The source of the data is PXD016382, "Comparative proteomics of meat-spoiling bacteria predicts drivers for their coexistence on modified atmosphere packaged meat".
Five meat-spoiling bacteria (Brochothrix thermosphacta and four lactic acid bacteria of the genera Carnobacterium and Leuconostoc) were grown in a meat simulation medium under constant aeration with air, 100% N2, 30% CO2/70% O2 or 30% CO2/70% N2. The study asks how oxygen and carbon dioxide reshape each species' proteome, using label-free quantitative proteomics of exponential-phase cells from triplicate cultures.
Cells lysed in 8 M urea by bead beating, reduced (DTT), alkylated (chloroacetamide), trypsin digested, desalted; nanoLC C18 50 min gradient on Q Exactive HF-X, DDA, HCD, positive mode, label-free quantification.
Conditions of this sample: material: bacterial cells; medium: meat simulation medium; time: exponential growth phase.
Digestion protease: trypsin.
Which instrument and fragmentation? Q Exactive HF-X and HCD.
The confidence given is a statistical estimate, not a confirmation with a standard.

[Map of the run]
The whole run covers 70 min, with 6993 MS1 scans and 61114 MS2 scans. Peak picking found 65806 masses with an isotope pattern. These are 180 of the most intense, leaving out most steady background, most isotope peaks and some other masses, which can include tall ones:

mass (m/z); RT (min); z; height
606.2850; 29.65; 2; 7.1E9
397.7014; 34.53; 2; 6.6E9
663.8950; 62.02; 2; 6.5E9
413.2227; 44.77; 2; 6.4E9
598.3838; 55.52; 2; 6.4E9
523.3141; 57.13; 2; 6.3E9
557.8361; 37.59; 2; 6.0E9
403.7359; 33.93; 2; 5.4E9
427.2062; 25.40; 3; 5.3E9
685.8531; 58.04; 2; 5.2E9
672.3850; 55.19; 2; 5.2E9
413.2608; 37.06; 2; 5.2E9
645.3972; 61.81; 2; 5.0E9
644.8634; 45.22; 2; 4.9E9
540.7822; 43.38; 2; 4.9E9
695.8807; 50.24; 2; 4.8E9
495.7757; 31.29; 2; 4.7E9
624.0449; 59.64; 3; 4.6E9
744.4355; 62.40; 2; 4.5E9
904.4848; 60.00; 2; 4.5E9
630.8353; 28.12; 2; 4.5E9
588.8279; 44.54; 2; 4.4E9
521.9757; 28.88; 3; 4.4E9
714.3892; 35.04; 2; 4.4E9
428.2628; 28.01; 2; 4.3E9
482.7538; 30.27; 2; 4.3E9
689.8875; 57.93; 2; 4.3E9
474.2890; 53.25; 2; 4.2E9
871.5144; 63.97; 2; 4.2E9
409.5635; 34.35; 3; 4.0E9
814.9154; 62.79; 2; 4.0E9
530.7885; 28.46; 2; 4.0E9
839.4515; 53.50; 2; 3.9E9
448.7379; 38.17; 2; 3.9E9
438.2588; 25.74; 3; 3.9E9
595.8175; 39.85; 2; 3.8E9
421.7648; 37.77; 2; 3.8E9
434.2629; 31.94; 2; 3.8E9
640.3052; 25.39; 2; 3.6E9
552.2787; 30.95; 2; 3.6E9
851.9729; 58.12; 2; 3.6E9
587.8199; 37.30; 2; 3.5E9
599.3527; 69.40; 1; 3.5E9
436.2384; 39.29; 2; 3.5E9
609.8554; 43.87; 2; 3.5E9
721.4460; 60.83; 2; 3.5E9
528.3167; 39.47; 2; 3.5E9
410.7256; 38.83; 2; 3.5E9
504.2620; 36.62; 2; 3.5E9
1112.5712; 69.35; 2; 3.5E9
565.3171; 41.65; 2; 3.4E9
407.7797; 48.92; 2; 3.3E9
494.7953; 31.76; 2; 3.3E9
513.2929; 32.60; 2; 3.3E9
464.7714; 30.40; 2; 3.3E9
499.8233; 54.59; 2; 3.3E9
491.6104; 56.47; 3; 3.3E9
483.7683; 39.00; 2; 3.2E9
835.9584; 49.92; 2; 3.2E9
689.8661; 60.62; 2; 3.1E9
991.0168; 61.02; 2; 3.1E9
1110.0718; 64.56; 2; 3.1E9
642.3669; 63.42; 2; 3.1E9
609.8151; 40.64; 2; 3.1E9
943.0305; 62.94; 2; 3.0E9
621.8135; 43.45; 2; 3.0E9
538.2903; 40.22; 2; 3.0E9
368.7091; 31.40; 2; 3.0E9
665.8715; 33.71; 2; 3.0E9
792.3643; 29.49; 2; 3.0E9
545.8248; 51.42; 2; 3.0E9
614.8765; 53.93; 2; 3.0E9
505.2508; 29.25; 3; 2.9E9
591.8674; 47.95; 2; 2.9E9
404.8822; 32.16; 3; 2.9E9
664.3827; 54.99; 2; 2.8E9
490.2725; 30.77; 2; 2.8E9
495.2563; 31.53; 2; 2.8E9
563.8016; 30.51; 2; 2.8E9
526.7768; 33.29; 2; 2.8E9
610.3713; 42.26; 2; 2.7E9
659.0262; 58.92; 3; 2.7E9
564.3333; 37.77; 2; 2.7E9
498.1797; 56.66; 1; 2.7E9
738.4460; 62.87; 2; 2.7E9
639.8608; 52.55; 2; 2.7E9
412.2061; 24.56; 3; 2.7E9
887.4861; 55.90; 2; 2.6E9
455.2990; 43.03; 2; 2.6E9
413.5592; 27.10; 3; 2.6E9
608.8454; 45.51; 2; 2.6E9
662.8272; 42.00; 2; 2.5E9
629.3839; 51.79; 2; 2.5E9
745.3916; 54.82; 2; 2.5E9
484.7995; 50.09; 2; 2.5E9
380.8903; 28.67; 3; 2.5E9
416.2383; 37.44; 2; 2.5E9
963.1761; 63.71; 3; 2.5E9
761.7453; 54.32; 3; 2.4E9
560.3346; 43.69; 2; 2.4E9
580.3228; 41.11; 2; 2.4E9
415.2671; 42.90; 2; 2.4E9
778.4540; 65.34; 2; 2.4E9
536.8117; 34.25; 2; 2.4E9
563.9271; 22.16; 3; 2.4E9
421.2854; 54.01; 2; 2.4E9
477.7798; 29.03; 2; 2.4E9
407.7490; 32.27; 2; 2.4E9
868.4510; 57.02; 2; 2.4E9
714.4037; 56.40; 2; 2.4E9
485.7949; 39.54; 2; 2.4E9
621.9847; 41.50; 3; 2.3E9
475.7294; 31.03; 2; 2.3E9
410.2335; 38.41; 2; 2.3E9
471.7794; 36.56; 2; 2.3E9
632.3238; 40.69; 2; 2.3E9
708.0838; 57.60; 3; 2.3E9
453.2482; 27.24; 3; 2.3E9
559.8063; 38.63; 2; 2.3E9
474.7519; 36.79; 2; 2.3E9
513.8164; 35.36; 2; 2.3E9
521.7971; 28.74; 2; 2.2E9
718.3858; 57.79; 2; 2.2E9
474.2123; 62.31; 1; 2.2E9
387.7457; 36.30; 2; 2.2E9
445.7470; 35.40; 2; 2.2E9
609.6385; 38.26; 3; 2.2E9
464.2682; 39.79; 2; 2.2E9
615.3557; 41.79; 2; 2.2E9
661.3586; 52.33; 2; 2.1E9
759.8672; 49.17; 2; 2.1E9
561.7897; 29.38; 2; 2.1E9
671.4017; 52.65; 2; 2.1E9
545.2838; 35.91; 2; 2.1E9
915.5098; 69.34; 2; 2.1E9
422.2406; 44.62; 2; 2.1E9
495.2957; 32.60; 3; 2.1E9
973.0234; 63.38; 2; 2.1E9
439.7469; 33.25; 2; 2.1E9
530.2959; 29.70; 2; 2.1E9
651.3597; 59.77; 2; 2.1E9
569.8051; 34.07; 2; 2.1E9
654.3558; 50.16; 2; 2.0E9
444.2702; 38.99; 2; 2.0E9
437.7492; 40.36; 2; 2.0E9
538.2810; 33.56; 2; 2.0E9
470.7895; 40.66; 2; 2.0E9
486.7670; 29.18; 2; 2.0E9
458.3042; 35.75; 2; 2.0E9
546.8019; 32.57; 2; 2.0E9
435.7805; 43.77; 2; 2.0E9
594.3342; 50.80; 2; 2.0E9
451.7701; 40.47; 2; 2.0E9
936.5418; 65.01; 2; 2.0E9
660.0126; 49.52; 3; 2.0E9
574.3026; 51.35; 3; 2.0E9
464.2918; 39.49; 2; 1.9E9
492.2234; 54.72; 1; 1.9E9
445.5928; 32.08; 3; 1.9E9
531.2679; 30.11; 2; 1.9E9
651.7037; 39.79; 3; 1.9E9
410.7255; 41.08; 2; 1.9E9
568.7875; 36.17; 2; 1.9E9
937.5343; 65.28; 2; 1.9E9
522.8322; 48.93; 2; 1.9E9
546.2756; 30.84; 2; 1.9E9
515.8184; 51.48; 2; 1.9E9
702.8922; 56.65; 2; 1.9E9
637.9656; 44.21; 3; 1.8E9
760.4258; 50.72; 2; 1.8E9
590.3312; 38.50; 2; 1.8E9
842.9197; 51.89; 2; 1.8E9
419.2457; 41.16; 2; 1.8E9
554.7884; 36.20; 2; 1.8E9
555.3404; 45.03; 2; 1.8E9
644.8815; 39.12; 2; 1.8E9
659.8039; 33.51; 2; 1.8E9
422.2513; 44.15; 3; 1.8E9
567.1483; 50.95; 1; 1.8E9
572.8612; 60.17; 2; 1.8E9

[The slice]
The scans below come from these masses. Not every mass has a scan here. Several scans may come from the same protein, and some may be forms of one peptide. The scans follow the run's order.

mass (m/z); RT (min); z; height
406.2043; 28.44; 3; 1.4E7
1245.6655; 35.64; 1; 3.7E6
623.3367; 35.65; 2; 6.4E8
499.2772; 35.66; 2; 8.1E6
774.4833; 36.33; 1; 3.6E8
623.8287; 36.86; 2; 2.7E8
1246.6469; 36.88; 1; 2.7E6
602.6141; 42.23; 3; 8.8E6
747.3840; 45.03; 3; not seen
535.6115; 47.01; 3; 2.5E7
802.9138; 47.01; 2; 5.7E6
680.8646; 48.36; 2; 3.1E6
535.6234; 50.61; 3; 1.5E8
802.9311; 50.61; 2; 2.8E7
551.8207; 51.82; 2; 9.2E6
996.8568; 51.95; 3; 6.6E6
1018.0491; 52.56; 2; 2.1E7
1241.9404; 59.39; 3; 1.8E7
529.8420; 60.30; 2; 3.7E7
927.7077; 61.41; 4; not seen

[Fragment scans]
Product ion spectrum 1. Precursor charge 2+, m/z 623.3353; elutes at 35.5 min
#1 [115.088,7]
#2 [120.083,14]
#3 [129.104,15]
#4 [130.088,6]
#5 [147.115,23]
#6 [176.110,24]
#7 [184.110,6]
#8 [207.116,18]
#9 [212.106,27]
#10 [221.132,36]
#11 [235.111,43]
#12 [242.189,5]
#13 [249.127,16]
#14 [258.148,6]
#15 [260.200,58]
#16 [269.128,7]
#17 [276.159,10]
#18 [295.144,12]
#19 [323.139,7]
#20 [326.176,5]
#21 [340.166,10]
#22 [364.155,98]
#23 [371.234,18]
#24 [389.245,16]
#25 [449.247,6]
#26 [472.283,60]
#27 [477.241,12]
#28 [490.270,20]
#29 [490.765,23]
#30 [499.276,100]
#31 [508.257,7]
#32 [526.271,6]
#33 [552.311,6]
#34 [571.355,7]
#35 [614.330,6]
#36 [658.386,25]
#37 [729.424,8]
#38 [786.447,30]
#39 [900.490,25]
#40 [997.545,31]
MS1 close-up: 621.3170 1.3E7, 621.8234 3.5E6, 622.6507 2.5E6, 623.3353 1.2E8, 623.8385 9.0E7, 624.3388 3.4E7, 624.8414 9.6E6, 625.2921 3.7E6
Annotated peaks: y1 +K at 147.115 | y2 +E at 276.159 | y4 +PV at 472.283 | y5 +V at 571.355 | y6 +S at 658.386 | y7 +A at 729.424 | y8 +G at 786.447 | y9 +N at 900.490 | y10 +P at 997.545 | y10^2 at 499.276 | b2 +FT at 249.127 | y1-H2O at 129.104 | y1-NH3 at 130.088 | y2-H2O at 258.148 | y10-H2O^2 at 490.270 | y10-NH3^2 at 490.765 | a2 at 221.132 | precursor-H2O^2 at 614.330 | internal PN-CO at 184.110 | internal PN at 212.106 | internal PNG at 269.128 | internal PVE at 326.176 | internal PNGA at 340.166 | internal PNGASV at 526.271 | F immonium at 120.083
Shortlist:
1. FTPNGASVPVEK - high
Protein: Large ribosomal subunit protein uL22 (rplV, A0A2R7ZTU6)

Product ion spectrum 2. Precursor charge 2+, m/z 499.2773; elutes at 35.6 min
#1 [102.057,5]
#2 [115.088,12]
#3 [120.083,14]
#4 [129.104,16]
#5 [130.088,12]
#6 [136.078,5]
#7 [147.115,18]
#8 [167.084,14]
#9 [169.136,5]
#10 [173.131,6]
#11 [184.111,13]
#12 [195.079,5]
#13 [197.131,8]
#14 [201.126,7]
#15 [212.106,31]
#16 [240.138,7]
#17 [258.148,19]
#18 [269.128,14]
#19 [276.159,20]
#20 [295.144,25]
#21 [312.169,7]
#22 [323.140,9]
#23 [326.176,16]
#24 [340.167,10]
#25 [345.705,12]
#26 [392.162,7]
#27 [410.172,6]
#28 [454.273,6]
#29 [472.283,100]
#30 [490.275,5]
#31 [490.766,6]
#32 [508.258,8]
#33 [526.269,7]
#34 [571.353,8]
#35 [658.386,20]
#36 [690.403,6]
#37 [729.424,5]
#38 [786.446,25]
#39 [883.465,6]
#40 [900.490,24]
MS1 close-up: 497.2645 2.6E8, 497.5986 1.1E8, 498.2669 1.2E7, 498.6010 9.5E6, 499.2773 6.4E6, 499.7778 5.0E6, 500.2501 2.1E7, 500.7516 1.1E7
Compared with scan 1, this peptide measures about 248.12 Da lighter. The two peak together, so the shorter may have broken off the longer in the ion source. Shared peaks include scan 1's y1, y2, y4, y5, y6, y7, y8 and y9.
Annotated peaks: y1 +K at 147.115 | y2 +E at 276.159 | y4 +PV at 472.283 | y5 +V at 571.353 | y6 +S at 658.386 | y7 +A at 729.424 | y8 +G at 786.446 | y9 +N at 900.490 | b2 +PN at 212.106 | b3 +G at 269.128 | b4 +A at 340.167 | b6 +SV at 526.269 | y1-H2O at 129.104 | y1-NH3 at 130.088 | y2-H2O at 258.148 | y4-H2O at 454.273 | y9-NH3 at 883.465 | b2-NH3 at 195.079 | b4-NH3 at 323.140 | b5-NH3 at 410.172 | b6-H2O at 508.258 | a2 at 184.111 | a4 at 312.169 | precursor-H2O^2 at 490.275 | precursor-NH3^2 at 490.766 | internal VP-CO at 169.136 | internal VP at 197.131 | internal PVE at 326.176 | E immonium at 102.057
Shortlist:
1. PNGASVPVEK - high
Protein: Large ribosomal subunit protein uL22 (rplV, A0A2R7ZTU6)

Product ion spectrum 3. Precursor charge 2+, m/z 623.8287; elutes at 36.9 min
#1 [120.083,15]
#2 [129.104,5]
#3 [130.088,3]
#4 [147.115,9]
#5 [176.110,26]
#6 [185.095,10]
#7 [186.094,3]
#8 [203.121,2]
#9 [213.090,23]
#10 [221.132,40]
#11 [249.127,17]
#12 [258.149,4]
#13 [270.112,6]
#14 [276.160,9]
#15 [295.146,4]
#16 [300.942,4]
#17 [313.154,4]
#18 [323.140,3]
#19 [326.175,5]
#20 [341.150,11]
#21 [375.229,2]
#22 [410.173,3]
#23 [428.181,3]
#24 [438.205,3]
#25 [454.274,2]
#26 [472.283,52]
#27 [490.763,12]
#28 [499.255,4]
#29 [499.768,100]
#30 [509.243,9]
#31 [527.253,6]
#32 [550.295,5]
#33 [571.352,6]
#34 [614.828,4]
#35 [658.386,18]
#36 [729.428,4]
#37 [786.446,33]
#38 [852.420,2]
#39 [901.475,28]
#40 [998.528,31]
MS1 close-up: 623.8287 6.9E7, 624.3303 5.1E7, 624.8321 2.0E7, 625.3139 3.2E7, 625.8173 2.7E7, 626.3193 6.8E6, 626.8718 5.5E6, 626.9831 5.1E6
Relative to scan 1, this peptide measures about 0.99 Da heavier. Shared peaks include that scan's b2, y1, y2, y4, y5, y6, y7 and y8. Shifted by that mass, divided by the ion's charge: scan 1's y9 to 901.475, y10 to 998.528, y10^2 to 499.768.
Annotated peaks: y1 +K at 147.115 | y2 +E at 276.160 | y3 +V at 375.229 | y4 +P at 472.283 | y5 +V at 571.352 | y6 +S at 658.386 | y7 +A at 729.428 | y8 +G at 786.446 | y9 +N[+0.9840] at 901.475 | y10 +P at 998.528 | y10^2 at 499.768 | y11^2 +T at 550.295 | b2 +FT at 249.127 | y1-H2O at 129.104 | y1-NH3 at 130.088 | y2-H2O at 258.149 | y4-H2O at 454.274 | y10-H2O^2 at 490.763 | a2 at 221.132 | precursor-H2O^2 at 614.828 | internal PN[+0.9840]-CO at 185.095 | internal PN[+0.9840] at 213.090 | internal PN[+0.9840]G at 270.112 | internal PVE at 326.175 | internal PN[+0.9840]GA at 341.150 | internal PN[+0.9840]GAS at 428.181 | internal PN[+0.9840]GASV at 527.253 | F immonium at 120.083
Shortlist:
1. FTPN[+0.9840]GASVPVEK - high
Protein: Large ribosomal subunit protein uL22 (rplV, A0A2R7ZTU6)

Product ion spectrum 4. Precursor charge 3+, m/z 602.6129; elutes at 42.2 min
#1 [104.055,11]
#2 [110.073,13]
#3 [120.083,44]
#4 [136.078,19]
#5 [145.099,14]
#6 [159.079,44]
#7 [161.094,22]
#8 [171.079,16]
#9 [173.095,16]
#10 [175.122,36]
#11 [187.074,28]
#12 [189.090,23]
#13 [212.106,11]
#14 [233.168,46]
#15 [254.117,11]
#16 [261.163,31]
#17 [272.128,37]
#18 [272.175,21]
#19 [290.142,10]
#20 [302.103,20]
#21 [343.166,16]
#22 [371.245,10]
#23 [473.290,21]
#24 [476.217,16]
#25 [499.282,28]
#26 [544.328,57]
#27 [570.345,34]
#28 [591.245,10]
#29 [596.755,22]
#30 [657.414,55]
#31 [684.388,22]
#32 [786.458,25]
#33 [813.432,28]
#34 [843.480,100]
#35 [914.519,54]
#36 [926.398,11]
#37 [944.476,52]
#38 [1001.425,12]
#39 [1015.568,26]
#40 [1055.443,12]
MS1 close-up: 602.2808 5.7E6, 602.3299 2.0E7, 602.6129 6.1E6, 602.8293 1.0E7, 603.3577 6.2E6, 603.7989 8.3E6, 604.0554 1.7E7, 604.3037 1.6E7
Annotated peaks: no assignments
Shortlist: no reliable match

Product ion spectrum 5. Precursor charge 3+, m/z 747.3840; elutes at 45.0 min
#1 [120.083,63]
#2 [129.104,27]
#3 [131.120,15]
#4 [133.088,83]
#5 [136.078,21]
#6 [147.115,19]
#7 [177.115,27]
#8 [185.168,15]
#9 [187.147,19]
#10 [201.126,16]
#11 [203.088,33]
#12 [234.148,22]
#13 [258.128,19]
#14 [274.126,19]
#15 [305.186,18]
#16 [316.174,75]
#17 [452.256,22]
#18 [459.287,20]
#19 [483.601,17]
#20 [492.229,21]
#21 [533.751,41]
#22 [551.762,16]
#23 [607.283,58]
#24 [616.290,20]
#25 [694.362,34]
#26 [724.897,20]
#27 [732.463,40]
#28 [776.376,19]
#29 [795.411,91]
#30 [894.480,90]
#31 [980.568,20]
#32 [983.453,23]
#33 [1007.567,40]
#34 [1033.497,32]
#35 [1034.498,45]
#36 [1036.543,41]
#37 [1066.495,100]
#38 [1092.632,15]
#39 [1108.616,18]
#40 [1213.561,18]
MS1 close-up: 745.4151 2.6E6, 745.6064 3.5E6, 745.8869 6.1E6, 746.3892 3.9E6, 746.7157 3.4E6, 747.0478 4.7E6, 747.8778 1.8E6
Annotated peaks: y1 +K at 147.115 | y2 +S at 234.148 | y3 +A at 305.186 | y4 +F at 452.256 | y6 +NQ at 694.362 | y7 +T at 795.411 | y8 +V at 894.480 | y9 +I at 1007.567 | y10 +T at 1108.616 | b2 +LC[+57.0215] at 274.126 | b8 at 983.453 | b8^2 at 492.229 | b10^2 +FT at 616.290 | y1-H2O at 129.104 | b10-H2O at 1213.561 | b10-H2O^2 at 607.283 | internal VT at 201.126 | F immonium at 120.083
Shortlist:
1. LC[+57.0215]NQHTTQFTIVTNQFASK isolated at M+2 - high
Protein: DUF1694 domain-containing protein (CKN69_11975, A0A7Z8CY74)

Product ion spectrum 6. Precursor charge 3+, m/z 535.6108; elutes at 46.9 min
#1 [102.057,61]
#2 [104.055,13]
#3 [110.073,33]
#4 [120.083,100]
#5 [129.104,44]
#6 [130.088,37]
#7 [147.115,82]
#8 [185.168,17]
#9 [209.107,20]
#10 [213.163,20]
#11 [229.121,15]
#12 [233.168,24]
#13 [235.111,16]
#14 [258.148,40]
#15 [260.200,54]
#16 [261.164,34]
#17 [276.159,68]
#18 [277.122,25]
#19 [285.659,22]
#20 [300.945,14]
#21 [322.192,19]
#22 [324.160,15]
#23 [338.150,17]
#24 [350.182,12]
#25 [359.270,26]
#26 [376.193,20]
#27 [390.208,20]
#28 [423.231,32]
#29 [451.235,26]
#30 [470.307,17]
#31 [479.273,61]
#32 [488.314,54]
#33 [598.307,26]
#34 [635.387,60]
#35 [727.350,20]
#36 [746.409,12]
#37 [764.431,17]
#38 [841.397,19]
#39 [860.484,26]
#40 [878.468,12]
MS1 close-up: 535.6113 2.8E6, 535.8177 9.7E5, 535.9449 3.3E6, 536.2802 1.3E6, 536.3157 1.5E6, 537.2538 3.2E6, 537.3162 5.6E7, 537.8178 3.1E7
Annotated peaks: y1 +K at 147.115 | y2 +I at 260.200 | y3 +V at 359.270 | y4 +E at 488.314 | y5 +F at 635.387 | y6 +E at 764.431 | y7 +N at 878.468 | b3 +IAH at 322.192 | b4 +E at 451.235 | b5 +F at 598.307 | b6 +E at 727.350 | b7 +N at 841.397 | y1-H2O at 129.104 | y1-NH3 at 130.088 | y4-H2O at 470.307 | internal VI-CO at 185.168 | internal AH at 209.107 | internal VI at 213.163 | internal EV at 229.121 | internal EF at 277.122 | internal AHE at 338.150 | internal FEV at 376.193 | E immonium at 102.057 | H immonium at 110.073 | F immonium at 120.083
Shortlist:
1. IAHEFENEFEVIK - high
Protein: CBS domain-containing protein (CKN69_12915, A0A2R8A2B6)

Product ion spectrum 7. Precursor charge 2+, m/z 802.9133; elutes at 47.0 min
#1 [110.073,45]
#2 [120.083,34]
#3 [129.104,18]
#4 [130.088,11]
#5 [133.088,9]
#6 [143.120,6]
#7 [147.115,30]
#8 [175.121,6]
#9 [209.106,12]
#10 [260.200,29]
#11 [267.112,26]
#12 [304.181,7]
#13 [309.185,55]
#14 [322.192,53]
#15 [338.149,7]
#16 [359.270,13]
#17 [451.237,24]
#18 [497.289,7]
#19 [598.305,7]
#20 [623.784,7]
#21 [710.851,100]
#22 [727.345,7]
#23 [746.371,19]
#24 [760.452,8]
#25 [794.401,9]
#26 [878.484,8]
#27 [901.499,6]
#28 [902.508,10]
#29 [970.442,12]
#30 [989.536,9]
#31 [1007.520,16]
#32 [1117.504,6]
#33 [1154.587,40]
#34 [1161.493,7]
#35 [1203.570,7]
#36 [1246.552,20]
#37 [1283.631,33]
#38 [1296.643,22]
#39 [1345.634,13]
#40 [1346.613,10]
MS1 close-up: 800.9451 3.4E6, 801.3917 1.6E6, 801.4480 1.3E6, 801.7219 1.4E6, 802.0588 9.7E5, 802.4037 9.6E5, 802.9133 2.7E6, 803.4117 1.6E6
Same neutral mass as scan 6, at another charge and at about the same time. Recurring here: scan 6's b3, b4, b5, b6, y1, y2, y3 and y7.
Annotated peaks: y1 +K at 147.115 | y2 +I at 260.200 | y3 +V at 359.270 | y7 at 878.484 | y8 +E at 1007.520 | y9 +F at 1154.587 | y10 +E at 1283.631 | y11^2 +H at 710.851 | y12^2 +A at 746.371 | b3 +IAH at 322.192 | b4 +E at 451.237 | b5 +F at 598.305 | b6 +E at 727.345 | b8 +NE at 970.442 | b9 +F at 1117.504 | b10 +E at 1246.552 | b10^2 at 623.784 | b11 +V at 1345.634 | y1-H2O at 129.104 | y1-NH3 at 130.088 | b3-H2O at 304.181 | precursor-NH3^2 at 794.401 | internal AH at 209.106 | internal HE at 267.112 | internal AHE at 338.149 | H immonium at 110.073 | F immonium at 120.083
Shortlist:
1. IAHEFENEFEVIK - high
Protein: CBS domain-containing protein (CKN69_12915, A0A2R8A2B6)

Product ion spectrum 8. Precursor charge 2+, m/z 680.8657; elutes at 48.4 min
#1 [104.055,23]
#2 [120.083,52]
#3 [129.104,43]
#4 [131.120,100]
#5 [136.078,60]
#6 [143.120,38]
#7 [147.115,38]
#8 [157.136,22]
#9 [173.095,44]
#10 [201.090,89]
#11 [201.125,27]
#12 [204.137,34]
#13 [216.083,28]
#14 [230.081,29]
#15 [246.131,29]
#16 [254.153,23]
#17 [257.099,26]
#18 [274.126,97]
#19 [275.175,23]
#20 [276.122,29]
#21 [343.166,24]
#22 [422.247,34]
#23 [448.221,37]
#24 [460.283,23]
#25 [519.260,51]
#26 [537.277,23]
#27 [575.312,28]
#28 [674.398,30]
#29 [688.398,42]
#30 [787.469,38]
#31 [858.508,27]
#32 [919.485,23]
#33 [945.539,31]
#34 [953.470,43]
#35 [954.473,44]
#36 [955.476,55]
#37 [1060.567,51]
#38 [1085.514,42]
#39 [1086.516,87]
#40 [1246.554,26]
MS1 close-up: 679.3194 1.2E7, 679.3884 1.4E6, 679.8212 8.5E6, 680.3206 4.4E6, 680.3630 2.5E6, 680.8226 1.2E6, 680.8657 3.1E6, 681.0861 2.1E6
Annotated peaks: y1 +K at 147.115 | y4 +IAE at 460.283 | y5 +D at 575.312 | y6 +I at 688.398 | y7 +V at 787.469 | y8 +A at 858.508 | y9 +S at 945.539 | y10 +D at 1060.567 | b2 +EA at 201.090 | y1-H2O at 129.104 | a2 at 173.095
Shortlist:
1. EAVDSAVIDIAEK isolated at M+1 - high
Protein: DUF1694 domain-containing protein (CKN69_11975, A0A7Z8CY74)

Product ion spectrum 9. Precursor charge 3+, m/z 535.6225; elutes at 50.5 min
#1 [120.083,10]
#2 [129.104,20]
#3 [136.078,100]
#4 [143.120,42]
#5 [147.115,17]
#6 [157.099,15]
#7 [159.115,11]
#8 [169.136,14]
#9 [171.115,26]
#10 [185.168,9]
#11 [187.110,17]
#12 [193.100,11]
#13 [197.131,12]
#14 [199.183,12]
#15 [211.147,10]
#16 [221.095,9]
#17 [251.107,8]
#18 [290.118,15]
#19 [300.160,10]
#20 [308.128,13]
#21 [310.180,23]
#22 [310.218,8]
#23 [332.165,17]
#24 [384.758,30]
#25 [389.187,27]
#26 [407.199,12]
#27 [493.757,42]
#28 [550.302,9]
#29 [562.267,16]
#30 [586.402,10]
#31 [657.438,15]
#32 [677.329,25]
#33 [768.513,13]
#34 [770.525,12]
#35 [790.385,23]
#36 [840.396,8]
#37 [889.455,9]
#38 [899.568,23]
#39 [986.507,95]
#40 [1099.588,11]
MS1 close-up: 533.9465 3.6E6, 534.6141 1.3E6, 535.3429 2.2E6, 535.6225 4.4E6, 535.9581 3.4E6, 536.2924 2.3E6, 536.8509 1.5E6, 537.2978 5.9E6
Annotated peaks: y1 +K at 147.115 | y2 +Y at 310.180 | y4 +HD at 562.267 | y6 +LD at 790.385 | y7 +V at 889.455 | y8 +P at 986.507 | y8^2 at 493.757 | y9 +I at 1099.588 | y9^2 at 550.302 | b2 +VG at 157.099 | b4 +YS at 407.199 | b4-H2O at 389.187 | a2 at 129.104 | internal SV-CO at 159.115 | internal PV-CO at 169.136 | internal SV at 187.110 | internal GY-CO at 193.100 | internal PV at 197.131 | internal IP at 211.147 | internal GY at 221.095 | internal YS at 251.107 | internal GYS-H2O at 290.118 | internal GYS at 308.128 | internal VIP at 310.218 | Y immonium at 136.078
Shortlist:
1. VGYSVIPVLDHDYK - high
Protein: CBS domain-containing protein (CKN69_12915, A0A2R8A2B6)
Probably co-isolated: AVELAVQLVK (2+, m/z 535.34): b2 at 171.115 | b3 at 300.160 | y5 at 586.402 | y6 at 657.438 | y7 at 770.525 | y8 at 899.568

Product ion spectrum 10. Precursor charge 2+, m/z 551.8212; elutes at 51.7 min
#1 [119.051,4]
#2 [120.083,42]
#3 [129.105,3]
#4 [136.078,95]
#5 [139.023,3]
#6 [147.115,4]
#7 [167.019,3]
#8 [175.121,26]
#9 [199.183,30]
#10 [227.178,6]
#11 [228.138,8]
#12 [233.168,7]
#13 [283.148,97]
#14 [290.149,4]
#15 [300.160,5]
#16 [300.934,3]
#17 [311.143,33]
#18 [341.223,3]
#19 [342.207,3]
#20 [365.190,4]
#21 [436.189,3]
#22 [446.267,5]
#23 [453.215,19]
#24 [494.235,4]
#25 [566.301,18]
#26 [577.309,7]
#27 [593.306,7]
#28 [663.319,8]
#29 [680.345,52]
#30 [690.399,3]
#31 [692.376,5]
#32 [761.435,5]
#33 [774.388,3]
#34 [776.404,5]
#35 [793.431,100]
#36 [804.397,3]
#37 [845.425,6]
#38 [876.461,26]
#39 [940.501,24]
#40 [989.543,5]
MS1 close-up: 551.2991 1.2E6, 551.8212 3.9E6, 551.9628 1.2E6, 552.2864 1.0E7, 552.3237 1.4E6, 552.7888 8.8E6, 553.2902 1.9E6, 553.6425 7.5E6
Annotated peaks: y1 +K at 147.115 | y4 +GLE at 446.267 | y5 +M at 577.309 | y6 +I at 690.399 | y7 +A at 761.435 | y8 +D at 876.461 | y9 +I at 989.543 | b2 +II at 227.178 | b3 +D at 342.207 | y1-H2O at 129.105 | a2 at 199.183
Shortlist:
1. IIDAIMGLEK - fairly high
Protein: CBS domain-containing protein (CKN69_12915, A0A2R8A2B6)

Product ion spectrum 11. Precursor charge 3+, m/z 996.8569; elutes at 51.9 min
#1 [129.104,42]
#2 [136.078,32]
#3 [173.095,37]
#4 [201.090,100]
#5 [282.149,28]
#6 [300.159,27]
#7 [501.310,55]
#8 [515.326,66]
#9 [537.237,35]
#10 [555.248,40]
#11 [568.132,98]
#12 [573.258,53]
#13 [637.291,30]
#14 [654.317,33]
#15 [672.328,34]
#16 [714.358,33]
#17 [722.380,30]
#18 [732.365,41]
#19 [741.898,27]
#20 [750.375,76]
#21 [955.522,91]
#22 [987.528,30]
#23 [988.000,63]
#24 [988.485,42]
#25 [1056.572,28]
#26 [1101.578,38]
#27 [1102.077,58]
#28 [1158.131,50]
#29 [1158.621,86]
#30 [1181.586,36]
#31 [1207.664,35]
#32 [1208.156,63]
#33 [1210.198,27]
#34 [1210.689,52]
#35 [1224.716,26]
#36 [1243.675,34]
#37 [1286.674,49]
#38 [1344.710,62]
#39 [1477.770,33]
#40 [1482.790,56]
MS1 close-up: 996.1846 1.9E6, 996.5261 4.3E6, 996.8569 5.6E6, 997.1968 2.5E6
Annotated peaks: y4 at 501.310 | y8 at 955.522 | y9 +T at 1056.572 | y11 +TE at 1286.674 | y13 +PV at 1482.790 | y13^2 at 741.898 | y17^2 at 987.528 | y19^2 +DI at 1101.578 | y21^2 +VI at 1207.664 | b2 +EA at 201.090 | b3 +V at 300.159 | b6 +DSA at 573.258 | b7 +V at 672.328 | y1-H2O at 129.104 | b3-H2O at 282.149 | b6-H2O at 555.248 | b7-H2O at 654.317 | a2 at 173.095 | Y immonium at 136.078 | y19^2 13C at 1102.077 | y21^2 13C at 1208.156
Shortlist:
1. EAVDSAVIDIAEKYPVTETPVEEPEKK isolated at M+2 - fairly high
Protein: DUF1694 domain-containing protein (CKN69_11975, A0A7Z8CY74)

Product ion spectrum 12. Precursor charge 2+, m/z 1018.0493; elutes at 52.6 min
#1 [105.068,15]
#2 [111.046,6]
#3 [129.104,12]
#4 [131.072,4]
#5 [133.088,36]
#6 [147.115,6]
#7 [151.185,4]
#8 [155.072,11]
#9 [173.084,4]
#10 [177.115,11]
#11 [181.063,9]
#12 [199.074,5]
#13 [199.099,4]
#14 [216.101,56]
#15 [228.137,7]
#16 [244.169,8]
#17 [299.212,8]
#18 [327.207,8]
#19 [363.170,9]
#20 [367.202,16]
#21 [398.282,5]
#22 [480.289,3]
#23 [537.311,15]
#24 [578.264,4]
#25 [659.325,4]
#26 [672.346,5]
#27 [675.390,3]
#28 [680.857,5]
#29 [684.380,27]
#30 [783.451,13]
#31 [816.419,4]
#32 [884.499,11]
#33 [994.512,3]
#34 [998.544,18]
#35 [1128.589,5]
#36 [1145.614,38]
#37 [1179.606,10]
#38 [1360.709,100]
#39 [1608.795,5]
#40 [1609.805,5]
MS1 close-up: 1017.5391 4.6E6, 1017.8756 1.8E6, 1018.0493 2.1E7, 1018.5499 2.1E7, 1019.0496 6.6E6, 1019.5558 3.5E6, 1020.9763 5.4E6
Annotated peaks: no assignments
Shortlist: no confident match

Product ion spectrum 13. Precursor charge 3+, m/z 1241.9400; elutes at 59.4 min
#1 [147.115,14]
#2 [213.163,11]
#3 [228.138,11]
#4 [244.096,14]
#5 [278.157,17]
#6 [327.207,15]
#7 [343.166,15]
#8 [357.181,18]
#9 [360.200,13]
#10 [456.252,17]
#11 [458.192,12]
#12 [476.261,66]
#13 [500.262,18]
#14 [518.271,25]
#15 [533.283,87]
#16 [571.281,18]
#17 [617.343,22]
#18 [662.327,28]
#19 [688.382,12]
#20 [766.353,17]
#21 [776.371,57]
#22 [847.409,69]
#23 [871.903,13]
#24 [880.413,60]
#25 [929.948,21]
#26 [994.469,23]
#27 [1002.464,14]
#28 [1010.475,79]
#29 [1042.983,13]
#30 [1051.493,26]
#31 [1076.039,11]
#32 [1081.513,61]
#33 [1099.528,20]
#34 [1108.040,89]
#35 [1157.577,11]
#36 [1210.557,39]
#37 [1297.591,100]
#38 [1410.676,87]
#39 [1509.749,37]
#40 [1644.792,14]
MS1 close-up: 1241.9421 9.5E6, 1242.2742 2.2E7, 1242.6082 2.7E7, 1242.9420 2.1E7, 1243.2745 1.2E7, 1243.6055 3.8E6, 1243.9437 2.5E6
Annotated peaks: y1 +K at 147.115 | y2 +M at 278.157 | y4 +PT at 476.261 | y5 +G at 533.283 | y6 +E at 662.327 | y7 +N at 776.371 | y8 +A at 847.409 | y9 +Y at 1010.475 | y10 +A at 1081.513 | y11 +E at 1210.557 | y12 +S at 1297.591 | y13 +I at 1410.676 | y14 +V at 1509.749 | b2 +VL at 213.163 | b3 +M[+15.9949] at 360.200 | b5 +SA at 518.271 | b6 +V at 617.343 | b7 +A at 688.382 | b14^2 at 766.353 | b15 +L at 1644.792 | b16^2 +D at 880.413 | b17^2 +V at 929.948 | b18^2 +E at 994.469 | b19^2 +N at 1051.493 | b20^2 +L at 1108.040 | b21^2 +V at 1157.577 | b5-H2O at 500.262 | b16-NH3^2 at 871.903 | b19-NH3^2 at 1042.983 | b20-NH3^2 at 1099.528 | internal NL at 228.138 | internal EN at 244.096 | internal NLV at 327.207 | internal VEN at 343.166 | internal ENL at 357.181 | internal VENL at 456.252 | internal DVEN at 458.192
Shortlist:
1. VLM[+15.9949]SAVANAEHNYDLDVENLVISEAYANEGPTMK - high
Protein: Large ribosomal subunit protein uL22 (rplV, A0A2R7ZTU6)

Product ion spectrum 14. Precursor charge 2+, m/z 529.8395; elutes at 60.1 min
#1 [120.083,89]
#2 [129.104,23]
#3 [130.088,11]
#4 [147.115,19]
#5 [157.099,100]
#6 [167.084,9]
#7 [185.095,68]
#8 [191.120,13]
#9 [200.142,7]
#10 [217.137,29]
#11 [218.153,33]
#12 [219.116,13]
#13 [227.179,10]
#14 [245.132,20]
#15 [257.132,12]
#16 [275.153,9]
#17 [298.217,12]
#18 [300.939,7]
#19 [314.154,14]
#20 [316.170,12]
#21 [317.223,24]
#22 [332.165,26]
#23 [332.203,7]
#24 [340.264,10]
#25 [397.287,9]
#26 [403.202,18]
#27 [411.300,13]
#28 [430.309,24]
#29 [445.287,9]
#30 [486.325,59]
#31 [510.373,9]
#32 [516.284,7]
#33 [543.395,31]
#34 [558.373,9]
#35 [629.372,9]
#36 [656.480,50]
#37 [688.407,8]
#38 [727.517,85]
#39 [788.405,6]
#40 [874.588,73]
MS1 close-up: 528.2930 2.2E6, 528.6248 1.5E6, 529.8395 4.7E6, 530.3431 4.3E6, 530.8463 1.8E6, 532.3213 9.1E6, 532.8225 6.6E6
Annotated peaks: y1 +K at 147.115 | y2 +A at 218.153 | y3 +V at 317.223 | y4 +L at 430.309 | y5 +L at 543.395 | y6 +L at 656.480 | y7 +A at 727.517 | y8 +F at 874.588 | y9^2 +P at 486.325 | b2 +SP at 185.095 | b3 +F at 332.165 | b4 +A at 403.202 | b5 +L at 516.284 | b6 +L at 629.372 | y1-H2O at 129.104 | y1-NH3 at 130.088 | y2-H2O at 200.142 | b2-H2O at 167.084 | b3-H2O at 314.154 | a2 at 157.099 | internal FA-CO at 191.120 | internal PF-CO at 217.137 | internal FA at 219.116 | internal LL at 227.179 | internal PF at 245.132 | internal ALL at 298.217 | internal PFA at 316.170 | internal FAL at 332.203 | internal LLL at 340.264 | internal LLVA at 397.287 | internal ALLL at 411.300 | internal FALL at 445.287 | F immonium at 120.083
Shortlist:
1. SPFALLLVAK - high
Protein: DUF1694 domain-containing protein (CKN69_11975, A0A7Z8CY74)

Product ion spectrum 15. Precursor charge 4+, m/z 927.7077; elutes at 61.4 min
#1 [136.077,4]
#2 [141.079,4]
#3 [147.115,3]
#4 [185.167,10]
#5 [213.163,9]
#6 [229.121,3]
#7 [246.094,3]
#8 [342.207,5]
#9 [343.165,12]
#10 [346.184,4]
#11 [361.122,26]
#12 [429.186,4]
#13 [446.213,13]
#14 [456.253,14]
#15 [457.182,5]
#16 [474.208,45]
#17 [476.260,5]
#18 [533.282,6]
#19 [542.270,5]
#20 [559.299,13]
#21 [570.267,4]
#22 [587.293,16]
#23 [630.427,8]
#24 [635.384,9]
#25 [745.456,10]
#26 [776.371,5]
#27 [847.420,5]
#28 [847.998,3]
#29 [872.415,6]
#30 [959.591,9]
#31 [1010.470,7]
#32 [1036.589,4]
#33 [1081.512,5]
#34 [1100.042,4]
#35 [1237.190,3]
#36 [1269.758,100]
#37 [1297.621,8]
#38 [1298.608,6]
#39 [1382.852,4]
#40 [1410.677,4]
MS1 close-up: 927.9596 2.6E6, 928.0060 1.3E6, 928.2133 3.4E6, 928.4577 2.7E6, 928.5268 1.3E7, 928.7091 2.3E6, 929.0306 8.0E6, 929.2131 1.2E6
Relative to scan 13, this peptide measures about 16.00 Da lighter. Shared peaks include that scan's b2, y1, y4, y5, y7, y9, y10 and y13. Shifted by that mass, divided by the ion's charge: that scan's b16^2 to 872.415, b20^2 to 1100.042.
Annotated peaks: y1 +K at 147.115 | y4 +PTM at 476.260 | y5 +G at 533.282 | y7 +NE at 776.371 | y9 +YA at 1010.470 | y10 +A at 1081.512 | y13 +ISE at 1410.677 | b2 +VL at 213.163 | b16^2 at 872.415 | b20^2 at 1100.042 | a2 at 185.167 | Y immonium at 136.077
Shortlist:
1. VLMSAVANAEHNYDLDVENLVISEAYANEGPTMK - fairly high
Protein: Large ribosomal subunit protein uL22 (rplV, A0A2R7ZTU6)
Probably co-isolated: MNDLIPNVTINGTVLLK (2+, m/z 928.03): b2 at 246.094 | b3 at 361.122 | b4 at 474.208 | b5 at 587.293 | y6 at 630.427

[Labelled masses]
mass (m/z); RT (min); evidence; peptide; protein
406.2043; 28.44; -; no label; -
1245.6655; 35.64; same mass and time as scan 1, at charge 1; FTPNGASVPVEK; rplV
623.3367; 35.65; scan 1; FTPNGASVPVEK; rplV
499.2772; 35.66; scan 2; PNGASVPVEK; rplV
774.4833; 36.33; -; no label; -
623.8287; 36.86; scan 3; FTPN[+0.9840]GASVPVEK; rplV
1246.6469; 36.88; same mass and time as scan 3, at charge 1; FTPN[+0.9840]GASVPVEK; rplV
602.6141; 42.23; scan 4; no label; -
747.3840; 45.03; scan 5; LC[+57.0215]NQHTTQFTIVTNQFASK isolated at M+2; DUF1694 domain-containing protein (A0A7Z8CY74)
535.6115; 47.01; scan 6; IAHEFENEFEVIK; CBS domain-containing protein (A0A2R8A2B6)
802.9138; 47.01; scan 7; IAHEFENEFEVIK; CBS domain-containing protein (A0A2R8A2B6)
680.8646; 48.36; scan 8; EAVDSAVIDIAEK isolated at M+1; DUF1694 domain-containing protein (A0A7Z8CY74)
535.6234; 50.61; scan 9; VGYSVIPVLDHDYK; CBS domain-containing protein (A0A2R8A2B6)
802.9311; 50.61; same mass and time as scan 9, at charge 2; VGYSVIPVLDHDYK; CBS domain-containing protein (A0A2R8A2B6)
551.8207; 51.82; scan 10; IIDAIMGLEK; CBS domain-containing protein (A0A2R8A2B6)
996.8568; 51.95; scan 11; EAVDSAVIDIAEKYPVTETPVEEPEKK isolated at M+2; DUF1694 domain-containing protein (A0A7Z8CY74)
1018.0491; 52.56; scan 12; no label; -
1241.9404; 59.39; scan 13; VLM[+15.9949]SAVANAEHNYDLDVENLVISEAYANEGPTMK; rplV
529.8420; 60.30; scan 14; SPFALLLVAK; DUF1694 domain-containing protein (A0A7Z8CY74)
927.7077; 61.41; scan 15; VLMSAVANAEHNYDLDVENLVISEAYANEGPTMK; rplV

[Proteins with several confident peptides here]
- Scans 1, 2, 3, 13 and 15: 3 peptides of Large ribosomal subunit protein uL22 (rplV, A0A2R7ZTU6). These scans cover residues 43-88 of its 118 residues.
- Scans 5, 8, 11 and 14: 4 peptides of DUF1694 domain-containing protein (CKN69_11975, A0A7Z8CY74). These scans cover residues 83-138 of its 146 residues.
- Scans 6, 7, 9 and 10: 3 peptides of CBS domain-containing protein (CKN69_12915, A0A2R8A2B6). These scans cover residues 43-56, 66-75 and 141-153 of its 161 residues.